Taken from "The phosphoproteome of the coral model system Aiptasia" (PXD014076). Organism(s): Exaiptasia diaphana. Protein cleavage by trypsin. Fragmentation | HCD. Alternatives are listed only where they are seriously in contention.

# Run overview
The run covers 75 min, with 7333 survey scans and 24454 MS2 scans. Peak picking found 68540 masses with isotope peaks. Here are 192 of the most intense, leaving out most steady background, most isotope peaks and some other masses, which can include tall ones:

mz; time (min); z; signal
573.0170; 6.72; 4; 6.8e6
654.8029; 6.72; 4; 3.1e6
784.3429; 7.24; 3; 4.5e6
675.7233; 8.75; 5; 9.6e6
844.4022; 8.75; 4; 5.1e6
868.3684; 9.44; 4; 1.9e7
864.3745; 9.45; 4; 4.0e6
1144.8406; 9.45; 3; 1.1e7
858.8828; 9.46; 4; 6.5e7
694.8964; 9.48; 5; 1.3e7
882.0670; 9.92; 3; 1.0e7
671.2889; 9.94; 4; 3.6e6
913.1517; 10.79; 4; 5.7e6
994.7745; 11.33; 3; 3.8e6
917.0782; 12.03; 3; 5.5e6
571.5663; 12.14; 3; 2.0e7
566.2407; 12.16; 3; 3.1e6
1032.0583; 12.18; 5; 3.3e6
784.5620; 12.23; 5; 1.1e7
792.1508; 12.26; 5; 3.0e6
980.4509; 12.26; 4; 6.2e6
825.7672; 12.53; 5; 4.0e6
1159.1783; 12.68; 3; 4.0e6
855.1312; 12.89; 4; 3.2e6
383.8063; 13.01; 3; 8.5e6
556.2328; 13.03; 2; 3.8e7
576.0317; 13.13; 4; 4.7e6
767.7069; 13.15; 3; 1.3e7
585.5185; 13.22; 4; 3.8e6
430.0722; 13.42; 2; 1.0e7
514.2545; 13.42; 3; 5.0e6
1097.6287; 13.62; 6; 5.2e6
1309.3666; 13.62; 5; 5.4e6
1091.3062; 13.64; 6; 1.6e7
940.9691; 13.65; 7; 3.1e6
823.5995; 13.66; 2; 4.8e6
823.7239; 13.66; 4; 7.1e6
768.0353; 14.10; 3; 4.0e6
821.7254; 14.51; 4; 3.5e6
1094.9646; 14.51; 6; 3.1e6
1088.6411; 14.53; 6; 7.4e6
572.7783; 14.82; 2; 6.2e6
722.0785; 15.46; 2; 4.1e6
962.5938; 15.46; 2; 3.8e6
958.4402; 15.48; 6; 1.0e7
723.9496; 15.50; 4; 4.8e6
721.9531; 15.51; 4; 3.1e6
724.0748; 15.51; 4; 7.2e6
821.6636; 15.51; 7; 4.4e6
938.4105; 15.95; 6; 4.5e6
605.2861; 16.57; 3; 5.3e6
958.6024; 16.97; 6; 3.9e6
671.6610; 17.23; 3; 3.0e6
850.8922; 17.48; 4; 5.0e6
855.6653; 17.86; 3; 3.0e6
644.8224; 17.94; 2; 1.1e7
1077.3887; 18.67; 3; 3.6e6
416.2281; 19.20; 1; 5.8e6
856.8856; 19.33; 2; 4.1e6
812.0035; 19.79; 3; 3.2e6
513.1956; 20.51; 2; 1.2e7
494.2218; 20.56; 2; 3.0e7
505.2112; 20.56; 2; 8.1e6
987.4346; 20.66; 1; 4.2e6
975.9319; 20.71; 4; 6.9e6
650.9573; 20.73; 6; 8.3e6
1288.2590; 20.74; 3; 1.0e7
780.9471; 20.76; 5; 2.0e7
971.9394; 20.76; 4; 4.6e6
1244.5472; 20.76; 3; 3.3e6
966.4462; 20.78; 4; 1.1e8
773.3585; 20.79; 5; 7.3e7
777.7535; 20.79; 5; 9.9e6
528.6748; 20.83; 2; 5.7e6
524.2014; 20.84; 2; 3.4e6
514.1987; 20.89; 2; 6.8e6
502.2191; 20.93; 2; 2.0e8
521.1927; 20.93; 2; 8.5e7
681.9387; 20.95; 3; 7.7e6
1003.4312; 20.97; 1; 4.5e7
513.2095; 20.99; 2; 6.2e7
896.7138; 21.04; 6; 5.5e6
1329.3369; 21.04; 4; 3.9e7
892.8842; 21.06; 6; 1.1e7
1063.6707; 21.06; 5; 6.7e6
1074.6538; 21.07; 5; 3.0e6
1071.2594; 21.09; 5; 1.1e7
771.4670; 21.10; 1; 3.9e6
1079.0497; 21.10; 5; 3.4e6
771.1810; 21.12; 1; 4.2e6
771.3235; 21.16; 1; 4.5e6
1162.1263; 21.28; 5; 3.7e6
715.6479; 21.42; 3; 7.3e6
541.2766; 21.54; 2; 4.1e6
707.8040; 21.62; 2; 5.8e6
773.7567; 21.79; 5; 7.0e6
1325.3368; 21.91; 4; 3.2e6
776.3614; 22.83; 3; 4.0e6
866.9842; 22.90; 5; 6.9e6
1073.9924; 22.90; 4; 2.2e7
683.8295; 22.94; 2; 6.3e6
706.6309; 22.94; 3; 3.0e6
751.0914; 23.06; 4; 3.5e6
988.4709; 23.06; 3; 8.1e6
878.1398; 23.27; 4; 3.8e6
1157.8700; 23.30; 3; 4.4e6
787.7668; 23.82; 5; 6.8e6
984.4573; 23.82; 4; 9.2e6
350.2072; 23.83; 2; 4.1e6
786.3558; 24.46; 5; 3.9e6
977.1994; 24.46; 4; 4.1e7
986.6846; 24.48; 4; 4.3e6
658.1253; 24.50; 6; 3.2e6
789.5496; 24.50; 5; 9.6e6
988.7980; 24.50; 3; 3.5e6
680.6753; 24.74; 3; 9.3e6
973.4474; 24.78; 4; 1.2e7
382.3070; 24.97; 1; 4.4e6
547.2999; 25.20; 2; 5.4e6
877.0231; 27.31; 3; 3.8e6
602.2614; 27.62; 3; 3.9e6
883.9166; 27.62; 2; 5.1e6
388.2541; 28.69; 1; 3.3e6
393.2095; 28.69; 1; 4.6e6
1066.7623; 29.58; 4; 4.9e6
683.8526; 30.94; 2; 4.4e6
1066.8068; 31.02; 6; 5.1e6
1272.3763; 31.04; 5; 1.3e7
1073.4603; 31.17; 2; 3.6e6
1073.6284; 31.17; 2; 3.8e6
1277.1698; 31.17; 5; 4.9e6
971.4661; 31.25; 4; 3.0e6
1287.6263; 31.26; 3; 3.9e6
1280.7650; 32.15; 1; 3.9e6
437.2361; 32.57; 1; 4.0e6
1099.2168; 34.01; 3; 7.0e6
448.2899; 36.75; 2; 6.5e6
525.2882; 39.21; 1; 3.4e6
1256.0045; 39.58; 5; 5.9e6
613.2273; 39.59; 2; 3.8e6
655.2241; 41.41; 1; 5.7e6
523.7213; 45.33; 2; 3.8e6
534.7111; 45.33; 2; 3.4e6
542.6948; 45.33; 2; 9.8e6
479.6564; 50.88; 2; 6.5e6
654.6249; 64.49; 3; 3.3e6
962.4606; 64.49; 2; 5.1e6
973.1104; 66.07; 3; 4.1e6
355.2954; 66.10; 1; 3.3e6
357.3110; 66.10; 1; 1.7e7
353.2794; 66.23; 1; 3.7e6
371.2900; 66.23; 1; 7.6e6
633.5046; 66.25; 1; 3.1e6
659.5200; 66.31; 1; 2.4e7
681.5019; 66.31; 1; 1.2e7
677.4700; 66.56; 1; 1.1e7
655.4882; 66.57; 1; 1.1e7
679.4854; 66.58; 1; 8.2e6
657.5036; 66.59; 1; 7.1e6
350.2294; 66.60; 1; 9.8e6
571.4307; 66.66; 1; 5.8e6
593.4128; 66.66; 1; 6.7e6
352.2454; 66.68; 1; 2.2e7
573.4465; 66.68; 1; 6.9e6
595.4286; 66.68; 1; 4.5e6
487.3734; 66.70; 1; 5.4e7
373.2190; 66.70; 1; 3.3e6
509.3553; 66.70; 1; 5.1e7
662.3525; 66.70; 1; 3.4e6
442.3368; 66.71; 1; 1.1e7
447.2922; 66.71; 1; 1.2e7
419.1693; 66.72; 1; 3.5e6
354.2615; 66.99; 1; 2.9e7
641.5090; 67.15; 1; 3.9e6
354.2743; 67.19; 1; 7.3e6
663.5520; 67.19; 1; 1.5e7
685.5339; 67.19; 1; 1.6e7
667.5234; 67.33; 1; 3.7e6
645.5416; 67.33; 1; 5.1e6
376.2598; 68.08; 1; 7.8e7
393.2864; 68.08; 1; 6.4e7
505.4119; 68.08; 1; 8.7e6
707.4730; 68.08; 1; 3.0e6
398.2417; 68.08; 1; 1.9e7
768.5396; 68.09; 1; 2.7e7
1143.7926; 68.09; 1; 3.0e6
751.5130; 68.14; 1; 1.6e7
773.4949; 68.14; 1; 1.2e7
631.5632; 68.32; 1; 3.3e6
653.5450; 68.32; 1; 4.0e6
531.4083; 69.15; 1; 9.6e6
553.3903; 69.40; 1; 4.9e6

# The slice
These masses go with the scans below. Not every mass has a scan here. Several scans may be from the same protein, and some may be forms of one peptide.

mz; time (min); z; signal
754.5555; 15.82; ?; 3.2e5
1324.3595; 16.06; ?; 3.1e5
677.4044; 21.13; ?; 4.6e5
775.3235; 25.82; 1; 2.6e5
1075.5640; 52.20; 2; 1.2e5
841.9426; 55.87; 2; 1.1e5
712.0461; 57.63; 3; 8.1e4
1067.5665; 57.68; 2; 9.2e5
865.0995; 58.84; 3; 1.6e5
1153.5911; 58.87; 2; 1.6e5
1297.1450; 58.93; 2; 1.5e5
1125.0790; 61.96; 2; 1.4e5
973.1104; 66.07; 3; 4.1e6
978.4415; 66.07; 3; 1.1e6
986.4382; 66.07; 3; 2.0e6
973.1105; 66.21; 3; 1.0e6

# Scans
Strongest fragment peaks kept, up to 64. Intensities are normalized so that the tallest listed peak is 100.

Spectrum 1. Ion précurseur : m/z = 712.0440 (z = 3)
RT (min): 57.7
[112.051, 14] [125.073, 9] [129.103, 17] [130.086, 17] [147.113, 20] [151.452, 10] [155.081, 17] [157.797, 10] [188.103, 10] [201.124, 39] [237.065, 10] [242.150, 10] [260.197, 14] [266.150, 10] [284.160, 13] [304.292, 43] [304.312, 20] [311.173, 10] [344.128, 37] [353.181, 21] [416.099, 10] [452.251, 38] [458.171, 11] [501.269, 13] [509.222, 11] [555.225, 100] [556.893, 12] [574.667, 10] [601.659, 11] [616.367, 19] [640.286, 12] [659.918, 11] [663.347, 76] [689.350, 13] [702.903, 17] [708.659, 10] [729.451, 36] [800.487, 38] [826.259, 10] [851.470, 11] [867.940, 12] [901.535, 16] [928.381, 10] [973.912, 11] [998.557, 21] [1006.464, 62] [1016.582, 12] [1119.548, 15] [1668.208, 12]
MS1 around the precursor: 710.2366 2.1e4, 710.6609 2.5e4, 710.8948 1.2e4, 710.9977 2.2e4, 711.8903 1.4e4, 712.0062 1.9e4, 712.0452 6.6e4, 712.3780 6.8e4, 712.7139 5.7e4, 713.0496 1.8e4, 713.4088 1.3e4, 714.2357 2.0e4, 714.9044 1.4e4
Putative IDs:
#1 VPSPAPGGPMDINTALQEVLK (prob. 98%)
Source protein: 40S ribosomal protein S12 (A0A913WST4)
Interpreted peaks: 147.113 -> y1, 260.197 -> y2, 616.367 -> y5, 729.451 -> y6, 800.487 -> y7, 901.535 -> y8, 284.160 -> b3, 452.251 -> b5, 663.347 -> b8, 1006.464 -> b11, 1119.548 -> b12, 129.103 -> y1-H2O, 130.086 -> y1-NH3, 998.557 -> y9-NH3, 266.150 -> b3-H2O, 344.128 -> int PMD, 353.181 -> int PSPA, 555.225 -> int PGGPMD

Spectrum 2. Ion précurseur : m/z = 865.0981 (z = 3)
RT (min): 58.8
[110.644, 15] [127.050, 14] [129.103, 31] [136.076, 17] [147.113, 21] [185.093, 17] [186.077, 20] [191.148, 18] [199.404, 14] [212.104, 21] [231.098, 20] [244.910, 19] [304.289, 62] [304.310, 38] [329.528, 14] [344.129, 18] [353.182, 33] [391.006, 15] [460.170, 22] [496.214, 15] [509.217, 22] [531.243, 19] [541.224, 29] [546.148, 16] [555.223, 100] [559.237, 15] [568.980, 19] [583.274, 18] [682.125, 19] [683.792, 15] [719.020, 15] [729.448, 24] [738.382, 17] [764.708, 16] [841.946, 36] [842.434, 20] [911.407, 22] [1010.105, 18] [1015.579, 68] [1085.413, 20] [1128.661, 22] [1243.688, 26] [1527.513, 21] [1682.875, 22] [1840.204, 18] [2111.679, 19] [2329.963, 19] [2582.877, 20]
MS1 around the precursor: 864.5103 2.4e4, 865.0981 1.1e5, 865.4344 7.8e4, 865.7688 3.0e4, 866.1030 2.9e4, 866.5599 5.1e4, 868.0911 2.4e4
Relative to scan 1, the neutral mass is about 459.16 Da heavier. Recurring here: scan 1's y1 and y6. Moved by the same mass: scan 1's b5 to 911.407 (b10 here).
Putative IDs:
#1 TEGGDVPSPAPGGPMDINTALQEVLK (prob. 90%)
Source protein: 40S ribosomal protein S12 (A0A913WST4)
Interpreted peaks: 147.113 -> y1, 729.448 -> y6, 1015.579 -> y9, 1128.661 -> y10, 1243.688 -> y11, 1682.875 -> y16, 841.946 -> y16++, 231.098 -> b2, 460.170 -> b5, 559.237 -> b6, 911.407 -> b10, 129.103 -> y1-H2O, 541.224 -> b6-H2O, 531.243 -> a6, 212.104 -> int PGG, 344.129 -> int PMD, 353.182 -> int PSPA, 555.223 -> int PGGPMD

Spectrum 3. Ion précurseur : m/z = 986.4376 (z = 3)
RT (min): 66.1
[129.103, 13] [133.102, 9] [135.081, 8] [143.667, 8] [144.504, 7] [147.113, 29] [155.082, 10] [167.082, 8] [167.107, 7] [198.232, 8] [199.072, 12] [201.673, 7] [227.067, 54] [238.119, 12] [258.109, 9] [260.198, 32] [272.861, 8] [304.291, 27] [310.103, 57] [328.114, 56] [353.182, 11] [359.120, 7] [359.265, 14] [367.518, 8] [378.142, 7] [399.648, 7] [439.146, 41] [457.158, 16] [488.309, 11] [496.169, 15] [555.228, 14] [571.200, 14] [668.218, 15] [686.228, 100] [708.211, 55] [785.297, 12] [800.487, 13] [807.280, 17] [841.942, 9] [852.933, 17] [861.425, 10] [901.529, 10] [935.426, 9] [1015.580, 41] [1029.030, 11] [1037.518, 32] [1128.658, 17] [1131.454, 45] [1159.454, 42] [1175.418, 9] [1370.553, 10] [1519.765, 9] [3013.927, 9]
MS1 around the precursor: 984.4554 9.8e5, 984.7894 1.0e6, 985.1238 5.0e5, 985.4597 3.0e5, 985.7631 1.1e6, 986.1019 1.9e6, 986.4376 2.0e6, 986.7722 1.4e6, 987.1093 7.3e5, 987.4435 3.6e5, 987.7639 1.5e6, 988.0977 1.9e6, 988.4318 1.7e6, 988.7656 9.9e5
Putative IDs:
#1 S[+79.9663]DTEGGDVPS[+79.9663]PAPGGPMDINTALQEVLK at M+2 (prob. 65%)
#2 SDT[+79.9663]EGGDVPS[+79.9663]PAPGGPMDINTALQEVLK at M+2 (prob. 15%)
#3 S[+79.9663]DT[+79.9663]EGGDVPSPAPGGPMDINTALQEVLK at M+2 (prob. 10%)
Source protein: 40S ribosomal protein S12 (A0A913WST4)
Interpreted peaks for the first candidate: 147.113 -> y1, 260.198 -> y2, 359.265 -> y3, 488.309 -> y4, 800.487 -> y7, 901.529 -> y8, 1015.580 -> y9, 1128.658 -> y10, 841.942 -> y16++, 129.103 -> y1-H2O, 1175.418 -> b12-H3PO4

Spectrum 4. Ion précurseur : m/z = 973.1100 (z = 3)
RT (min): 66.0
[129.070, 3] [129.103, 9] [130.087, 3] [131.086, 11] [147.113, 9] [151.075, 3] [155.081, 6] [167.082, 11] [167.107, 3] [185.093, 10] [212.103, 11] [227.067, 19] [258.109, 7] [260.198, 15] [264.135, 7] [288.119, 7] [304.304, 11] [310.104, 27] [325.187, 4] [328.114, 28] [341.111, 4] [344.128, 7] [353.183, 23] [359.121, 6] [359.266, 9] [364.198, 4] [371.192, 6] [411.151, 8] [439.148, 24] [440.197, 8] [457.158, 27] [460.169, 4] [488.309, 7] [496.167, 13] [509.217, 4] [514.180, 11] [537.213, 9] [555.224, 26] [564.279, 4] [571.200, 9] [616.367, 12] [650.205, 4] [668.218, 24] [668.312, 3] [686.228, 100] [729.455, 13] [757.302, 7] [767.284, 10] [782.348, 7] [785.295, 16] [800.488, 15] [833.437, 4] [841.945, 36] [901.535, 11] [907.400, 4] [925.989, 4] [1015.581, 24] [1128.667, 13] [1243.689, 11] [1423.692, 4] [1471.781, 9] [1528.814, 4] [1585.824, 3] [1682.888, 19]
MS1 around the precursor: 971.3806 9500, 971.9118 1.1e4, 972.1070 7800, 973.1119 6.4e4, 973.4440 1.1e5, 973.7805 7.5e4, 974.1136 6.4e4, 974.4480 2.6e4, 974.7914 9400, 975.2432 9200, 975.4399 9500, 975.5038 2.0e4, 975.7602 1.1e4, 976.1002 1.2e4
Compared with scan 2, the neutral mass is about 324.04 Da heavier. Recurring here: scan 2's y1, y6, y9, y10, y11, y16 and y16++.
Putative IDs:
#1 [+42.0106]-S[+79.9663]DTEGGDVPSPAPGGPMDINTALQEVLK (prob. 75%)
#2 [+42.0106]-SDT[+79.9663]EGGDVPSPAPGGPMDINTALQEVLK (prob. 20%)
Source protein: 40S ribosomal protein S12 (A0A913WST4)
Interpreted peaks for the first candidate: 147.113 -> y1, 260.198 -> y2, 359.266 -> y3, 488.309 -> y4, 616.367 -> y5, 729.455 -> y6, 800.488 -> y7, 901.535 -> y8, 1015.581 -> y9, 1128.667 -> y10, 1243.689 -> y11, 1471.781 -> y13, 1528.814 -> y14, 1585.824 -> y15, 1682.888 -> y16, 841.945 -> y16++, 925.989 -> y18++, 129.103 -> y1-H2O, 130.087 -> y1-NH3, 833.437 -> y16-NH3++, 227.067 -> b2-H3PO4, 328.114 -> b3-H3PO4, 457.158 -> b4-H3PO4, 514.180 -> b5-H3PO4, 571.200 -> b6-H3PO4, 686.228 -> b7-H3PO4, 785.295 -> b8-H3PO4, 155.081 -> int PG, 167.082 -> int PS-H2O, 185.093 -> int PS, 212.103 -> int PGG, 258.109 -> int QE, 288.119 -> int TEG, 344.128 -> int PMD, 353.183 -> int PSPA, 359.121 -> int EGGD, 371.192 -> int LQE, 440.197 -> int PGGPM, 555.224 -> int PGGPMD

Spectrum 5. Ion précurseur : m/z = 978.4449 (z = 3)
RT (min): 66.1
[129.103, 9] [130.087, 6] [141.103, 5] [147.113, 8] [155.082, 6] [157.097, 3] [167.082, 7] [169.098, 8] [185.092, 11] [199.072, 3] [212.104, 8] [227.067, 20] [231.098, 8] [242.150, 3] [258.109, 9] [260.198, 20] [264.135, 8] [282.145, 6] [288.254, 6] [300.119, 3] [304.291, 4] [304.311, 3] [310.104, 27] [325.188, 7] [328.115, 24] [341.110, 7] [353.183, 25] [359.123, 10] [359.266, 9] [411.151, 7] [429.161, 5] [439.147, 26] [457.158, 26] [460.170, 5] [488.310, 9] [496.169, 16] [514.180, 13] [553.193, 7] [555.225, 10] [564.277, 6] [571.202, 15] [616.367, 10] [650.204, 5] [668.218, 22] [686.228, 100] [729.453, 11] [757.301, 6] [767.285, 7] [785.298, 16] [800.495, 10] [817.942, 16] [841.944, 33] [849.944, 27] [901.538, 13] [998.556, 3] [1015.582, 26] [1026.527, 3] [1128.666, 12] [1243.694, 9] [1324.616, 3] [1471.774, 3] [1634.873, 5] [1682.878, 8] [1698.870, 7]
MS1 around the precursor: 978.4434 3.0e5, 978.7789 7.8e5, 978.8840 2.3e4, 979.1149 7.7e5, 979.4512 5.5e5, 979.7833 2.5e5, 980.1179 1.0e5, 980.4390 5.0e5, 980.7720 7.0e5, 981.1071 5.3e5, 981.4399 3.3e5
Putative IDs:
#1 [+42.0106]-S[+79.9663]DTEGGDVPSPAPGGPM[+15.9949]DINTALQEVLK (prob. 40%)
#2 [+42.0106]-S[+79.9663]DTEGGDVPSPAP[+15.9949]GGPMDINTALQEVLK (prob. 35%)
#3 [+42.0106]-SDT[+79.9663]EGGDVPSPAPGGPM[+15.9949]DINTALQEVLK (prob. 10%)
Source protein: 40S ribosomal protein S12 (A0A913WST4)
Interpreted peaks for the first candidate: 147.113 -> y1, 260.198 -> y2, 359.266 -> y3, 488.310 -> y4, 616.367 -> y5, 729.453 -> y6, 800.495 -> y7, 901.538 -> y8, 1015.582 -> y9, 1128.666 -> y10, 1243.694 -> y11, 1698.870 -> y16, 849.944 -> y16++, 129.103 -> y1-H2O, 130.087 -> y1-NH3, 998.556 -> y9-NH3, 1634.873 -> y16-CH4SO, 817.942 -> y16-CH4SO++, 227.067 -> b2-H3PO4, 328.115 -> b3-H3PO4, 457.158 -> b4-H3PO4, 514.180 -> b5-H3PO4, 571.202 -> b6-H3PO4, 686.228 -> b7-H3PO4, 785.298 -> b8-H3PO4, 141.103 -> int PA-CO, 155.082 -> int PG, 157.097 -> int PS-CO, 167.082 -> int PS-H2O, 169.098 -> int PA, 185.092 -> int PS, 212.104 -> int PGG, 231.098 -> int TE, 242.150 -> int LQ, 258.109 -> int QE, 264.135 -> int PSP-H2O, 282.145 -> int PSP, 353.183 -> int PSPA, 359.123 -> int EGGD

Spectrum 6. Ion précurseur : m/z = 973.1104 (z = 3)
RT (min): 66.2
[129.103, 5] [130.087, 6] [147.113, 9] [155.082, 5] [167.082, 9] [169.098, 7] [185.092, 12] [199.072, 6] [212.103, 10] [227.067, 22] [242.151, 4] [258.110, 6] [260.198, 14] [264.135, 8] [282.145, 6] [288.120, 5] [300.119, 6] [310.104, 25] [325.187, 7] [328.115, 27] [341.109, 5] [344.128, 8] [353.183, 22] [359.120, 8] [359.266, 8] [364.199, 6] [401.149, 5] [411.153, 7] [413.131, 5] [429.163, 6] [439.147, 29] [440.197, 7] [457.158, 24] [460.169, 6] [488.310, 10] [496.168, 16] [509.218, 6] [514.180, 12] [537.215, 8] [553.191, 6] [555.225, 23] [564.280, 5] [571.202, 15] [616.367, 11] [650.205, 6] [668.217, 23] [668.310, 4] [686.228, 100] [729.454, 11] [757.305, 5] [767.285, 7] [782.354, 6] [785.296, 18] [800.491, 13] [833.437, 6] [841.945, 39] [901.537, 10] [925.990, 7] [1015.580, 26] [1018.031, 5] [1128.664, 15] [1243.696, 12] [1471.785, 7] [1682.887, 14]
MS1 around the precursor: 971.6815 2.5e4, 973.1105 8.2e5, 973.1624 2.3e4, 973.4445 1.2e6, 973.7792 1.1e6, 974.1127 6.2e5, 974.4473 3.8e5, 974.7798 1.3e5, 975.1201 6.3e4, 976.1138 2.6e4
Relative to scan 2, the neutral mass is about 324.04 Da heavier. Recurring here: that scan's y1, y6, y9, y10, y11, y16 and y16++.
Putative IDs:
#1 [+42.0106]-S[+79.9663]DTEGGDVPSPAPGGPMDINTALQEVLK (prob. 85%)
#2 [+42.0106]-SDT[+79.9663]EGGDVPSPAPGGPMDINTALQEVLK (prob. 15%)
Source protein: 40S ribosomal protein S12 (A0A913WST4)
Interpreted peaks for the first candidate: 147.113 -> y1, 260.198 -> y2, 359.266 -> y3, 488.310 -> y4, 616.367 -> y5, 729.454 -> y6, 800.491 -> y7, 901.537 -> y8, 1015.580 -> y9, 1128.664 -> y10, 1243.696 -> y11, 1471.785 -> y13, 1682.887 -> y16, 841.945 -> y16++, 925.990 -> y18++, 1018.031 -> y20++, 129.103 -> y1-H2O, 130.087 -> y1-NH3, 833.437 -> y16-NH3++, 227.067 -> b2-H3PO4, 328.115 -> b3-H3PO4, 457.158 -> b4-H3PO4, 514.180 -> b5-H3PO4, 571.202 -> b6-H3PO4, 686.228 -> b7-H3PO4, 785.296 -> b8-H3PO4, 155.082 -> int PG, 167.082 -> int PS-H2O, 169.098 -> int PA, 185.092 -> int PS, 212.103 -> int PGG, 242.151 -> int LQ, 258.110 -> int QE, 264.135 -> int PSP-H2O, 282.145 -> int PSP, 288.120 -> int TEG, 344.128 -> int PMD, 353.183 -> int PSPA, 359.120 -> int EGGD, 401.149 -> int GPMD, 440.197 -> int PGGPM, 555.225 -> int PGGPMD

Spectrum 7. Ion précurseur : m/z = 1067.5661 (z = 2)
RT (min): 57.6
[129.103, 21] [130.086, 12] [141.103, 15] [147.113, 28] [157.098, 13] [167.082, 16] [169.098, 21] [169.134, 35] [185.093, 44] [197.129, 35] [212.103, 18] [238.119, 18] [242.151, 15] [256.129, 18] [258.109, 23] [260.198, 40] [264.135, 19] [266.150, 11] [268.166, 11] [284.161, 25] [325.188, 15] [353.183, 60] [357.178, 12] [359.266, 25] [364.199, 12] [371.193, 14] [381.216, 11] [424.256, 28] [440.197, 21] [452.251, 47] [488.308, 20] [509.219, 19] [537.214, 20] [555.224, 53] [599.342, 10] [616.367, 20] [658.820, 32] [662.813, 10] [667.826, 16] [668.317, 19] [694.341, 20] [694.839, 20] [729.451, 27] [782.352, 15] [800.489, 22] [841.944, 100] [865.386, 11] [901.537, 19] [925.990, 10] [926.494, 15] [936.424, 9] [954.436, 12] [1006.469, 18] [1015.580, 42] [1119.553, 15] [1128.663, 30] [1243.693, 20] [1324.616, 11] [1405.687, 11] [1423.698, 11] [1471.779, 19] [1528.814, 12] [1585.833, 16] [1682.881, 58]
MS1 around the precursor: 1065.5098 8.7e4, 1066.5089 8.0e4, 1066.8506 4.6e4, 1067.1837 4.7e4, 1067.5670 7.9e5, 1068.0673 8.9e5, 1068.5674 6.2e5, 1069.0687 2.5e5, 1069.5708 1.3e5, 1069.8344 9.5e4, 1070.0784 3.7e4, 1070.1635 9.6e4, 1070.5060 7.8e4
The same neutral mass as scan 1, at another charge and at about the same time. Shared peaks include that scan's b11, b12, y1, y2, y5, y6, y7 and y8.
Putative IDs:
#1 VPSPAPGGPMDINTALQEVLK (prob. 99%)
Source protein: 40S ribosomal protein S12 (A0A913WST4)
Interpreted peaks: 147.113 -> y1, 260.198 -> y2, 359.266 -> y3, 488.308 -> y4, 616.367 -> y5, 729.451 -> y6, 800.489 -> y7, 901.537 -> y8, 1015.580 -> y9, 1128.663 -> y10, 1243.693 -> y11, 1471.779 -> y13, 1528.814 -> y14, 1585.833 -> y15, 1682.881 -> y16, 841.944 -> y16++, 925.990 -> y18++, 197.129 -> b2, 284.161 -> b3, 381.216 -> b4, 452.251 -> b5, 1006.469 -> b11, 1119.553 -> b12, 1405.687 -> b15, 129.103 -> y1-H2O, 130.086 -> y1-NH3, 599.342 -> y5-NH3, 266.150 -> b3-H2O, 169.134 -> a2, 424.256 -> a5, 141.103 -> int PA-CO, 157.098 -> int PS-CO, 167.082 -> int PS-H2O, 169.098 -> int PA, 185.093 -> int PS, 212.103 -> int PGG, 238.119 -> int SPA-H2O, 242.151 -> int LQ, 256.129 -> int SPA, 258.109 -> int QE, 353.183 -> int PSPA, 357.178 -> int QEV, 371.193 -> int LQE, 440.197 -> int PGGPM, 555.224 -> int PGGPMD, 926.494 -> y18++ 13C

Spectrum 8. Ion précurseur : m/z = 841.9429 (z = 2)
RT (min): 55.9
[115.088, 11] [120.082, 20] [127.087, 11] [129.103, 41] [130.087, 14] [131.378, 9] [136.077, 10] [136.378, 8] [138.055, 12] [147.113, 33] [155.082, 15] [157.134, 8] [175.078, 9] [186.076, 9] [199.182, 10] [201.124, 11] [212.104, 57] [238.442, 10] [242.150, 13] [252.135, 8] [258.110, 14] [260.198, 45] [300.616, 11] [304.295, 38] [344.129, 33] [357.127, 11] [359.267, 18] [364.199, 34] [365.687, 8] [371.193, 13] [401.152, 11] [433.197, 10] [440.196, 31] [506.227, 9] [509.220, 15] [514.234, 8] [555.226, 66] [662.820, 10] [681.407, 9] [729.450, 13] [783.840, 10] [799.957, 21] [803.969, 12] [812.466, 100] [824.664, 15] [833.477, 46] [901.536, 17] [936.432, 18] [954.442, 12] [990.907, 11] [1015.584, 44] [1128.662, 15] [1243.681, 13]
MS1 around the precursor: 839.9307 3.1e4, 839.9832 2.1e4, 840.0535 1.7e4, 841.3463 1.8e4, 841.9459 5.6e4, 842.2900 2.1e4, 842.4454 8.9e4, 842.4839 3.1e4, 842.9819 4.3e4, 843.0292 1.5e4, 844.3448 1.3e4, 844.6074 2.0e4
Against scan 1, the neutral mass is about 451.24 Da lighter. The peaks in common include scan 1's y1, y2, y6 and y8. Moved by the same mass: that scan's b8 to 212.104 (b3 here), b11 to 555.226 (b6 here).
Putative IDs:
#1 PGGPMDINTALQEVLK (prob. 99%)
Source protein: 40S ribosomal protein S12 (A0A913WST4)
Interpreted peaks: 147.113 -> y1, 260.198 -> y2, 359.267 -> y3, 729.450 -> y6, 901.536 -> y8, 1015.584 -> y9, 1128.662 -> y10, 1243.681 -> y11, 155.082 -> b2, 212.104 -> b3, 440.196 -> b5, 555.226 -> b6, 954.442 -> b10, 129.103 -> y1-H2O, 130.087 -> y1-NH3, 936.432 -> b10-H2O, 127.087 -> a2, 344.129 -> int PMD, 371.193 -> int LQE, 401.152 -> int GPMD

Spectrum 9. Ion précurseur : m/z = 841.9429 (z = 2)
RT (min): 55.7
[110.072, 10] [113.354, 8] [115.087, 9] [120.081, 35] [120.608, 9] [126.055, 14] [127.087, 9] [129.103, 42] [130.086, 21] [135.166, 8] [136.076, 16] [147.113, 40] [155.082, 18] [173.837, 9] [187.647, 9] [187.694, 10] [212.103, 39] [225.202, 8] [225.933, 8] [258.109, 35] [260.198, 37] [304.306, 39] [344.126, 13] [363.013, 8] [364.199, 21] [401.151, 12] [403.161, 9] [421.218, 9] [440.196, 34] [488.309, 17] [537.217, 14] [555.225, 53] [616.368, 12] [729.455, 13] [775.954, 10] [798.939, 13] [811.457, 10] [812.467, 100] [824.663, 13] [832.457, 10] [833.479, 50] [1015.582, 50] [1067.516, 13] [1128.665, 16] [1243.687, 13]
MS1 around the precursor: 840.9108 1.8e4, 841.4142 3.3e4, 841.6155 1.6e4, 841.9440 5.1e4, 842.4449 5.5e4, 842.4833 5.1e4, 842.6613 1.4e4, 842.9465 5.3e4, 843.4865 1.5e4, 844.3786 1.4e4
The same precursor as scan 8 and at about the same time. Recurring here: scan 8's b5, b6, y1, y2, y6, y9, y10 and y11.
Putative IDs:
#1 PGGPMDINTALQEVLK (prob. 99%)
Source protein: 40S ribosomal protein S12 (A0A913WST4)
Interpreted peaks: 147.113 -> y1, 260.198 -> y2, 488.309 -> y4, 616.368 -> y5, 729.455 -> y6, 1015.582 -> y9, 1128.665 -> y10, 1243.687 -> y11, 155.082 -> b2, 212.103 -> b3, 440.196 -> b5, 555.225 -> b6, 1067.516 -> b11, 129.103 -> y1-H2O, 130.086 -> y1-NH3, 537.217 -> b6-H2O, 127.087 -> a2, 258.109 -> int QE, 344.126 -> int PMD, 401.151 -> int GPMD

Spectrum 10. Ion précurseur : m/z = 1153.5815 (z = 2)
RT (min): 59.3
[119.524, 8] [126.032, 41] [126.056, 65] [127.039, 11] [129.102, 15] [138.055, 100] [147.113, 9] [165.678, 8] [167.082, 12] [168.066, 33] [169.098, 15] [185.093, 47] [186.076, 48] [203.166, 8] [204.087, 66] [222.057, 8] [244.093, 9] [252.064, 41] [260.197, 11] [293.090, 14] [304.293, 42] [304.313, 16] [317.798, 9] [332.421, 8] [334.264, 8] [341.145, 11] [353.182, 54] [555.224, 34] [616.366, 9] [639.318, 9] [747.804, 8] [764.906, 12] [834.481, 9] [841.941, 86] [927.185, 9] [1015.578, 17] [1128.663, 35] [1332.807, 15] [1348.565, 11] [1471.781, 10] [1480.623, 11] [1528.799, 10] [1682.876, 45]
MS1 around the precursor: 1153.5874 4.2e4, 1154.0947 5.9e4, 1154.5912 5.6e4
Compared with scan 7, the neutral mass is about 172.03 Da heavier. Recurring here: that scan's y2, y5, y9, y10, y13, y14, y16 and y16++.
Putative IDs:
#1 GDVPSPAPGGPMDINTALQEVLK (prob. 90%)
Source protein: 40S ribosomal protein S12 (A0A913WST4)
Interpreted peaks: 147.113 -> y1, 260.197 -> y2, 616.366 -> y5, 1015.578 -> y9, 1128.663 -> y10, 1471.781 -> y13, 1528.799 -> y14, 764.906 -> y14++, 1682.876 -> y16, 841.941 -> y16++, 129.102 -> y1-H2O, 353.182 -> int PSPA, 555.224 -> int PGGPMD

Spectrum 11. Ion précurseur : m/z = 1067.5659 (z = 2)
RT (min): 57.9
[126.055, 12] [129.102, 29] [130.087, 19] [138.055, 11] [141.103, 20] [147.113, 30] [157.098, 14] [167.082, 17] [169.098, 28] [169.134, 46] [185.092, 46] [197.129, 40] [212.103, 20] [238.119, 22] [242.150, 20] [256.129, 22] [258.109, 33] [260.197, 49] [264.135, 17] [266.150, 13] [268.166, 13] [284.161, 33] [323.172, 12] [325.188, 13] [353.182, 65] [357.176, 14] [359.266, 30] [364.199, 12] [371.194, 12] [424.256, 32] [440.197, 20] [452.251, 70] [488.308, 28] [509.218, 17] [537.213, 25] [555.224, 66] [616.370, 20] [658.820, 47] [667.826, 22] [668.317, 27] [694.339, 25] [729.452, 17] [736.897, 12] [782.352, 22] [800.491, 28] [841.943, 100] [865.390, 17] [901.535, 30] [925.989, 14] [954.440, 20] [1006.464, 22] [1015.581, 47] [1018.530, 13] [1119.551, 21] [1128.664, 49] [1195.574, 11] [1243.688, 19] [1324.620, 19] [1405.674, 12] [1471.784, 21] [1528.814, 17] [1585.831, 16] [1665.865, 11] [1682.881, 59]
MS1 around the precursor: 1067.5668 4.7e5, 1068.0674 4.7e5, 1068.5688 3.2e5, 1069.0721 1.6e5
The same precursor as scan 7 and at about the same time. Recurring here: that scan's y10, y11, y13, y14, y15, y16, y16++ and y18++.
Putative IDs:
#1 VPSPAPGGPMDINTALQEVLK (prob. 99%)
Source protein: 40S ribosomal protein S12 (A0A913WST4)
Interpreted peaks: 147.113 -> y1, 260.197 -> y2, 359.266 -> y3, 488.308 -> y4, 616.370 -> y5, 729.452 -> y6, 800.491 -> y7, 901.535 -> y8, 1015.581 -> y9, 1128.664 -> y10, 1243.688 -> y11, 1471.784 -> y13, 1528.814 -> y14, 1585.831 -> y15, 1682.881 -> y16, 841.943 -> y16++, 925.989 -> y18++, 197.129 -> b2, 284.161 -> b3, 452.251 -> b5, 1006.464 -> b11, 1119.551 -> b12, 1405.674 -> b15, 129.102 -> y1-H2O, 130.087 -> y1-NH3, 1665.865 -> y16-NH3, 266.150 -> b3-H2O, 169.134 -> a2, 424.256 -> a5, 141.103 -> int PA-CO, 157.098 -> int PS-CO, 167.082 -> int PS-H2O, 169.098 -> int PA, 185.092 -> int PS, 212.103 -> int PGG, 238.119 -> int SPA-H2O, 242.150 -> int LQ, 256.129 -> int SPA, 258.109 -> int QE, 323.172 -> int PAPG, 353.182 -> int PSPA, 357.176 -> int QEV, 371.194 -> int LQE, 440.197 -> int PGGPM, 555.224 -> int PGGPMD

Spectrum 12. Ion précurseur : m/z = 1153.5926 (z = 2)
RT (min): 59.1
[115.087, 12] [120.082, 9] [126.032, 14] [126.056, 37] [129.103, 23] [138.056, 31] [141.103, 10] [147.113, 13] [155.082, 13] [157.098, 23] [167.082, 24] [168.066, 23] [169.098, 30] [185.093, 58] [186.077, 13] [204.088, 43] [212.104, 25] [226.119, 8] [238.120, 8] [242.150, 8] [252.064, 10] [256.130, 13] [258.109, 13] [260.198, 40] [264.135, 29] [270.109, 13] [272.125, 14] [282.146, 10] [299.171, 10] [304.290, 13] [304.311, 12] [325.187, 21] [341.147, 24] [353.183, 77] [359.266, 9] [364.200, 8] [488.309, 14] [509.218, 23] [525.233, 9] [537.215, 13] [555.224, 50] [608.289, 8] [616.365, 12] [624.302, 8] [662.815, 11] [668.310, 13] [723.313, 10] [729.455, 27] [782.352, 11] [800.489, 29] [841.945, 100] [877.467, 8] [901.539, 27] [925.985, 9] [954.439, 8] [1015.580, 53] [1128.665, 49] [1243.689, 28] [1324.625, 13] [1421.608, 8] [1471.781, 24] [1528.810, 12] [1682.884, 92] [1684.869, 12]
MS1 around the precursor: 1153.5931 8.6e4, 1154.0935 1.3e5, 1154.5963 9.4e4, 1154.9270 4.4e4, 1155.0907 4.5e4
The same precursor as scan 10 and at about the same time. Recurring here: that scan's y2, y5, y9, y10, y13, y14, y16 and y16++.
Putative IDs:
#1 GDVPSPAPGGPMDINTALQEVLK (prob. 98%)
Source protein: 40S ribosomal protein S12 (A0A913WST4)
Interpreted peaks: 147.113 -> y1, 260.198 -> y2, 359.266 -> y3, 488.309 -> y4, 616.365 -> y5, 729.455 -> y6, 800.489 -> y7, 901.539 -> y8, 1015.580 -> y9, 1128.665 -> y10, 1243.689 -> y11, 1471.781 -> y13, 1528.810 -> y14, 1682.884 -> y16, 841.945 -> y16++, 877.467 -> y17++, 925.985 -> y18++, 272.125 -> b3, 624.302 -> b7, 129.103 -> y1-H2O, 212.104 -> int PGG, 226.119 -> int APG, 238.120 -> int SPA-H2O, 256.130 -> int SPA, 264.135 -> int PSP-H2O, 282.146 -> int PSP, 353.183 -> int PSPA, 555.224 -> int PGGPMD

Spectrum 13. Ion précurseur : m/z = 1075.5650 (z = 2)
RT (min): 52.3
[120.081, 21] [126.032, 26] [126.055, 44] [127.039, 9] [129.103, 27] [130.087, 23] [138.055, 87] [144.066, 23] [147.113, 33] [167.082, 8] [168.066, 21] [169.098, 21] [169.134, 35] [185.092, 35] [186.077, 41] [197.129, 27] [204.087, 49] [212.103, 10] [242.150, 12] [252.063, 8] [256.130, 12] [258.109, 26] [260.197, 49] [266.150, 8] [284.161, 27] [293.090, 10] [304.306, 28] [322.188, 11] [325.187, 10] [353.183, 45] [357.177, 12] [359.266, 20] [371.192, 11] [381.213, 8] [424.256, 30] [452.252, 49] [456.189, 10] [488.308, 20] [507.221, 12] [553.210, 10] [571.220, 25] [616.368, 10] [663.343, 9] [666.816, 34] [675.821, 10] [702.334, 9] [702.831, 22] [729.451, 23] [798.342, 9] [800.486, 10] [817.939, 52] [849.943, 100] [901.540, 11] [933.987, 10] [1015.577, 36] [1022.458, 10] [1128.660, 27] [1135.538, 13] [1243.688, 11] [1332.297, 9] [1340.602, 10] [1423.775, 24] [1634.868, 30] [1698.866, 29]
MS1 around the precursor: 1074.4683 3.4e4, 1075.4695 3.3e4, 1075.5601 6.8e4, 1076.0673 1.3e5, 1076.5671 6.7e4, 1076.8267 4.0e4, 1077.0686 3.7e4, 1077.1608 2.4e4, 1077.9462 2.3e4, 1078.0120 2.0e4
Relative to scan 7, this peptide measures about 16.00 Da heavier. Shared peaks include that scan's y4, y5, y6, y7, y8, y9, y10 and y11. Moved by the same mass, divided by the ion's charge: scan 7's b11 to 1022.458, b12 to 1135.538, y16 to 1698.866, y16++ to 849.943, y18++ to 933.987.
Putative IDs:
#1 VPSPAPGGPM[+15.9949]DINTALQEVLK (prob. 55%)
#2 VPSPAP[+15.9949]GGPMDINTALQEVLK (prob. 30%)
#3 VPSPAPGGP[+15.9949]MDINTALQEVLK (prob. 15%)
Source protein: 40S ribosomal protein S12 (A0A913WST4)
Interpreted peaks for the first candidate: 147.113 -> y1, 260.197 -> y2, 359.266 -> y3, 488.308 -> y4, 616.368 -> y5, 729.451 -> y6, 800.486 -> y7, 901.540 -> y8, 1015.577 -> y9, 1128.660 -> y10, 1243.688 -> y11, 1698.866 -> y16, 849.943 -> y16++, 933.987 -> y18++, 197.129 -> b2, 284.161 -> b3, 381.213 -> b4, 452.252 -> b5, 663.343 -> b8, 1022.458 -> b11, 1135.538 -> b12, 129.103 -> y1-H2O, 130.087 -> y1-NH3, 1423.775 -> y13-CH4SO, 1634.868 -> y16-CH4SO, 817.939 -> y16-CH4SO++, 266.150 -> b3-H2O, 169.134 -> a2, 424.256 -> a5, 212.103 -> int PGG, 256.130 -> int SPA, 353.183 -> int PSPA, 357.177 -> int QEV, 371.192 -> int LQE, 456.189 -> int PGGPM[+15.9949], 571.220 -> int PGGPM[+15.9949]D

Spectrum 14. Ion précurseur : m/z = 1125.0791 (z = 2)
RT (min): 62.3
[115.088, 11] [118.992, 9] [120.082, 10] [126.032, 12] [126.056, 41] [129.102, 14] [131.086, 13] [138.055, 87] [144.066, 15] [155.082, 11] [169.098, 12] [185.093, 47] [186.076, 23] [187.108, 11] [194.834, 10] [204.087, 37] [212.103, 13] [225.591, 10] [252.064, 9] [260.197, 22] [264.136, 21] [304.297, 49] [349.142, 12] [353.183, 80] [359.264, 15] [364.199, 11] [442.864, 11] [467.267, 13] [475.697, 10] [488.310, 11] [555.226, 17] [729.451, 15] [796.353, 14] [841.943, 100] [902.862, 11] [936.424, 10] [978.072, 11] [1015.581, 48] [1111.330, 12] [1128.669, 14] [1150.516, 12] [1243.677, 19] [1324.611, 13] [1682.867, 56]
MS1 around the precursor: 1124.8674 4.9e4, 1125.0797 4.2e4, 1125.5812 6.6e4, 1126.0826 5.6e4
Relative to scan 10, this peptide measures about 57.00 Da lighter. Shared peaks include scan 10's y2, y9, y10, y16 and y16++.
Putative IDs:
#1 DVPSPAPGGPMDINTALQEVLK (prob. 90%)
Source protein: 40S ribosomal protein S12 (A0A913WST4)
Interpreted peaks: 260.197 -> y2, 359.264 -> y3, 488.310 -> y4, 729.451 -> y6, 1015.581 -> y9, 1128.669 -> y10, 1243.677 -> y11, 1682.867 -> y16, 841.943 -> y16++, 129.102 -> y1-H2O, 187.108 -> a2, 212.103 -> int PGG, 353.183 -> int PSPA, 555.226 -> int PGGPMD

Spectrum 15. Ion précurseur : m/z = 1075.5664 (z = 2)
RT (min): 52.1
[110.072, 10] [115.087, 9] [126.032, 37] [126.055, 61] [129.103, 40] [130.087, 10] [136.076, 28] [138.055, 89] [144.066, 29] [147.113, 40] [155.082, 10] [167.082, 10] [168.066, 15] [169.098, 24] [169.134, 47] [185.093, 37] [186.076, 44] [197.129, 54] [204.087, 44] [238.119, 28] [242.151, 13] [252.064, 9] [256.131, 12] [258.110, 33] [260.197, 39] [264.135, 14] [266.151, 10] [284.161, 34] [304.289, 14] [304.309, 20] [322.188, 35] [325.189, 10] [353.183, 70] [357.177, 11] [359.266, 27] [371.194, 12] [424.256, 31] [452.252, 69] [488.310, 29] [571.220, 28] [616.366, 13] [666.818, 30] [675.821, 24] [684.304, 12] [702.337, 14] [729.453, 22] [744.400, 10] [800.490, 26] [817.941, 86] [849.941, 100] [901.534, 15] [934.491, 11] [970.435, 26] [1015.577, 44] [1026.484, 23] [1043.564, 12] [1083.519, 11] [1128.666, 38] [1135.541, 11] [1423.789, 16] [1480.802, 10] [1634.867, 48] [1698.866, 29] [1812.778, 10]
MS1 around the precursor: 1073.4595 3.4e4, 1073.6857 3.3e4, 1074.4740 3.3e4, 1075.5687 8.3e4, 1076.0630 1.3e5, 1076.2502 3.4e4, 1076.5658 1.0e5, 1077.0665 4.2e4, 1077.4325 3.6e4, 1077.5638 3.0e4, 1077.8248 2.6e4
Relative to scan 7, the neutral mass is about 16.00 Da heavier. The peaks in common include that scan's y3, y4, y5, y6, y7, y8, y9 and y10. Shifted by that mass, divided by the ion's charge: scan 7's b12 to 1135.541, y16 to 1698.866, y16++ to 849.941.
Putative IDs:
#1 VPSPAP[+15.9949]GGPMDINTALQEVLK (prob. 50%)
#2 VPSPAPGGPM[+15.9949]DINTALQEVLK (prob. 35%)
#3 VPSPAPGGP[+15.9949]MDINTALQEVLK (prob. 10%)
Source protein: 40S ribosomal protein S12 (A0A913WST4)
Interpreted peaks for the first candidate: 147.113 -> y1, 260.197 -> y2, 359.266 -> y3, 488.310 -> y4, 616.366 -> y5, 729.453 -> y6, 800.490 -> y7, 901.534 -> y8, 1015.577 -> y9, 1128.666 -> y10, 1698.866 -> y16, 849.941 -> y16++, 197.129 -> b2, 284.161 -> b3, 452.252 -> b5, 1135.541 -> b12, 129.103 -> y1-H2O, 130.087 -> y1-NH3, 266.151 -> b3-H2O, 169.134 -> a2, 424.256 -> a5, 238.119 -> int SPA-H2O, 256.131 -> int SPA, 353.183 -> int PSPA, 357.177 -> int QEV, 371.194 -> int LQE, 571.220 -> int P[+15.9949]GGPMD

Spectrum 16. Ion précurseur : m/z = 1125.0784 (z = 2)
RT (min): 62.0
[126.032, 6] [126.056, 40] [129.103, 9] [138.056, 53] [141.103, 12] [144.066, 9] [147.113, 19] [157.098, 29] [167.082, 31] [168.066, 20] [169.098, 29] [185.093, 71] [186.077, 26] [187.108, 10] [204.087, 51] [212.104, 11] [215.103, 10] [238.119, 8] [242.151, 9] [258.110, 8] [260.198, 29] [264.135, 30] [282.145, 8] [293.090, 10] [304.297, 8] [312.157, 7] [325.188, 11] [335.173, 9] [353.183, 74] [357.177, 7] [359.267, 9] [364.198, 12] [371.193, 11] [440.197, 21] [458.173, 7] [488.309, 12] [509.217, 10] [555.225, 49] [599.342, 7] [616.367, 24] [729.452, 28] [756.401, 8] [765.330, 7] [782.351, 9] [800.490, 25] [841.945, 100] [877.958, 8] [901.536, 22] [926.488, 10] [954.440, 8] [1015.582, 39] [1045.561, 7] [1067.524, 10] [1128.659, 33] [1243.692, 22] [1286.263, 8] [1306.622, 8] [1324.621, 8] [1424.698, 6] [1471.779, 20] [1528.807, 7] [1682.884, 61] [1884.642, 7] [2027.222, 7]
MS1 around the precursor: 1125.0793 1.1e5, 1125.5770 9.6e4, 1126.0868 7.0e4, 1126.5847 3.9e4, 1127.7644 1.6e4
Same precursor as scan 14 and at about the same time. The peaks in common include scan 14's y3, y4, y6, y9, y10, y11, y16 and y16++.
Putative IDs:
#1 DVPSPAPGGPMDINTALQEVLK (prob. 99%)
Source protein: 40S ribosomal protein S12 (A0A913WST4)
Interpreted peaks: 147.113 -> y1, 260.198 -> y2, 359.267 -> y3, 488.309 -> y4, 616.367 -> y5, 729.452 -> y6, 800.490 -> y7, 901.536 -> y8, 1015.582 -> y9, 1128.659 -> y10, 1243.692 -> y11, 1471.779 -> y13, 1528.807 -> y14, 1682.884 -> y16, 841.945 -> y16++, 215.103 -> b2, 312.157 -> b3, 129.103 -> y1-H2O, 599.342 -> y5-NH3, 756.401 -> y14-NH3++, 187.108 -> a2, 212.104 -> int PGG, 264.135 -> int PSP-H2O, 282.145 -> int PSP, 353.183 -> int PSPA, 357.177 -> int QEV, 371.193 -> int LQE, 440.197 -> int PGGPM, 555.225 -> int PGGPMD

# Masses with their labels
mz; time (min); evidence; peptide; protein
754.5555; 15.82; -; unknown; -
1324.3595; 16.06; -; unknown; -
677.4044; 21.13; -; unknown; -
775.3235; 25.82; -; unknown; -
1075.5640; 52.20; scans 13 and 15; VPSPAPGGPM[+15.9949]DINTALQEVLK (site uncertain); 40S ribosomal protein S12 (A0A913WST4)
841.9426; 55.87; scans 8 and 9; PGGPMDINTALQEVLK; 40S ribosomal protein S12 (A0A913WST4)
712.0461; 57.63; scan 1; VPSPAPGGPMDINTALQEVLK; 40S ribosomal protein S12 (A0A913WST4)
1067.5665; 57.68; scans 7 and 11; VPSPAPGGPMDINTALQEVLK; 40S ribosomal protein S12 (A0A913WST4)
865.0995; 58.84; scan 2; TEGGDVPSPAPGGPMDINTALQEVLK; 40S ribosomal protein S12 (A0A913WST4)
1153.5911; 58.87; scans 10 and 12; GDVPSPAPGGPMDINTALQEVLK; 40S ribosomal protein S12 (A0A913WST4)
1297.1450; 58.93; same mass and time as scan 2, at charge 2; TEGGDVPSPAPGGPMDINTALQEVLK; 40S ribosomal protein S12 (A0A913WST4)
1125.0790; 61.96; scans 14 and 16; DVPSPAPGGPMDINTALQEVLK; 40S ribosomal protein S12 (A0A913WST4)
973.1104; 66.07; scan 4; [+42.0106]-S[+79.9663]DTEGGDVPSPAPGGPMDINTALQEVLK (site uncertain); 40S ribosomal protein S12 (A0A913WST4)
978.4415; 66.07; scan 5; [+42.0106]-S[+79.9663]DTEGGDVPSPAPGGPM[+15.9949]DINTALQEVLK (site uncertain); 40S ribosomal protein S12 (A0A913WST4)
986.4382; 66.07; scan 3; S[+79.9663]DTEGGDVPS[+79.9663]PAPGGPMDINTALQEVLK at M+2 (site uncertain); 40S ribosomal protein S12 (A0A913WST4)
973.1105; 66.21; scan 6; [+42.0106]-S[+79.9663]DTEGGDVPSPAPGGPMDINTALQEVLK (site uncertain); 40S ribosomal protein S12 (A0A913WST4)

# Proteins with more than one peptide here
- Scans 1, 2, 3, 4, 5, 6, 7, 8, 9, 10, 11, 12, 13, 14, 15 and 16: 6 peptides of 40S ribosomal protein S12 (A0A913WST4). These scans cover residues 2-29 of its 140 residues.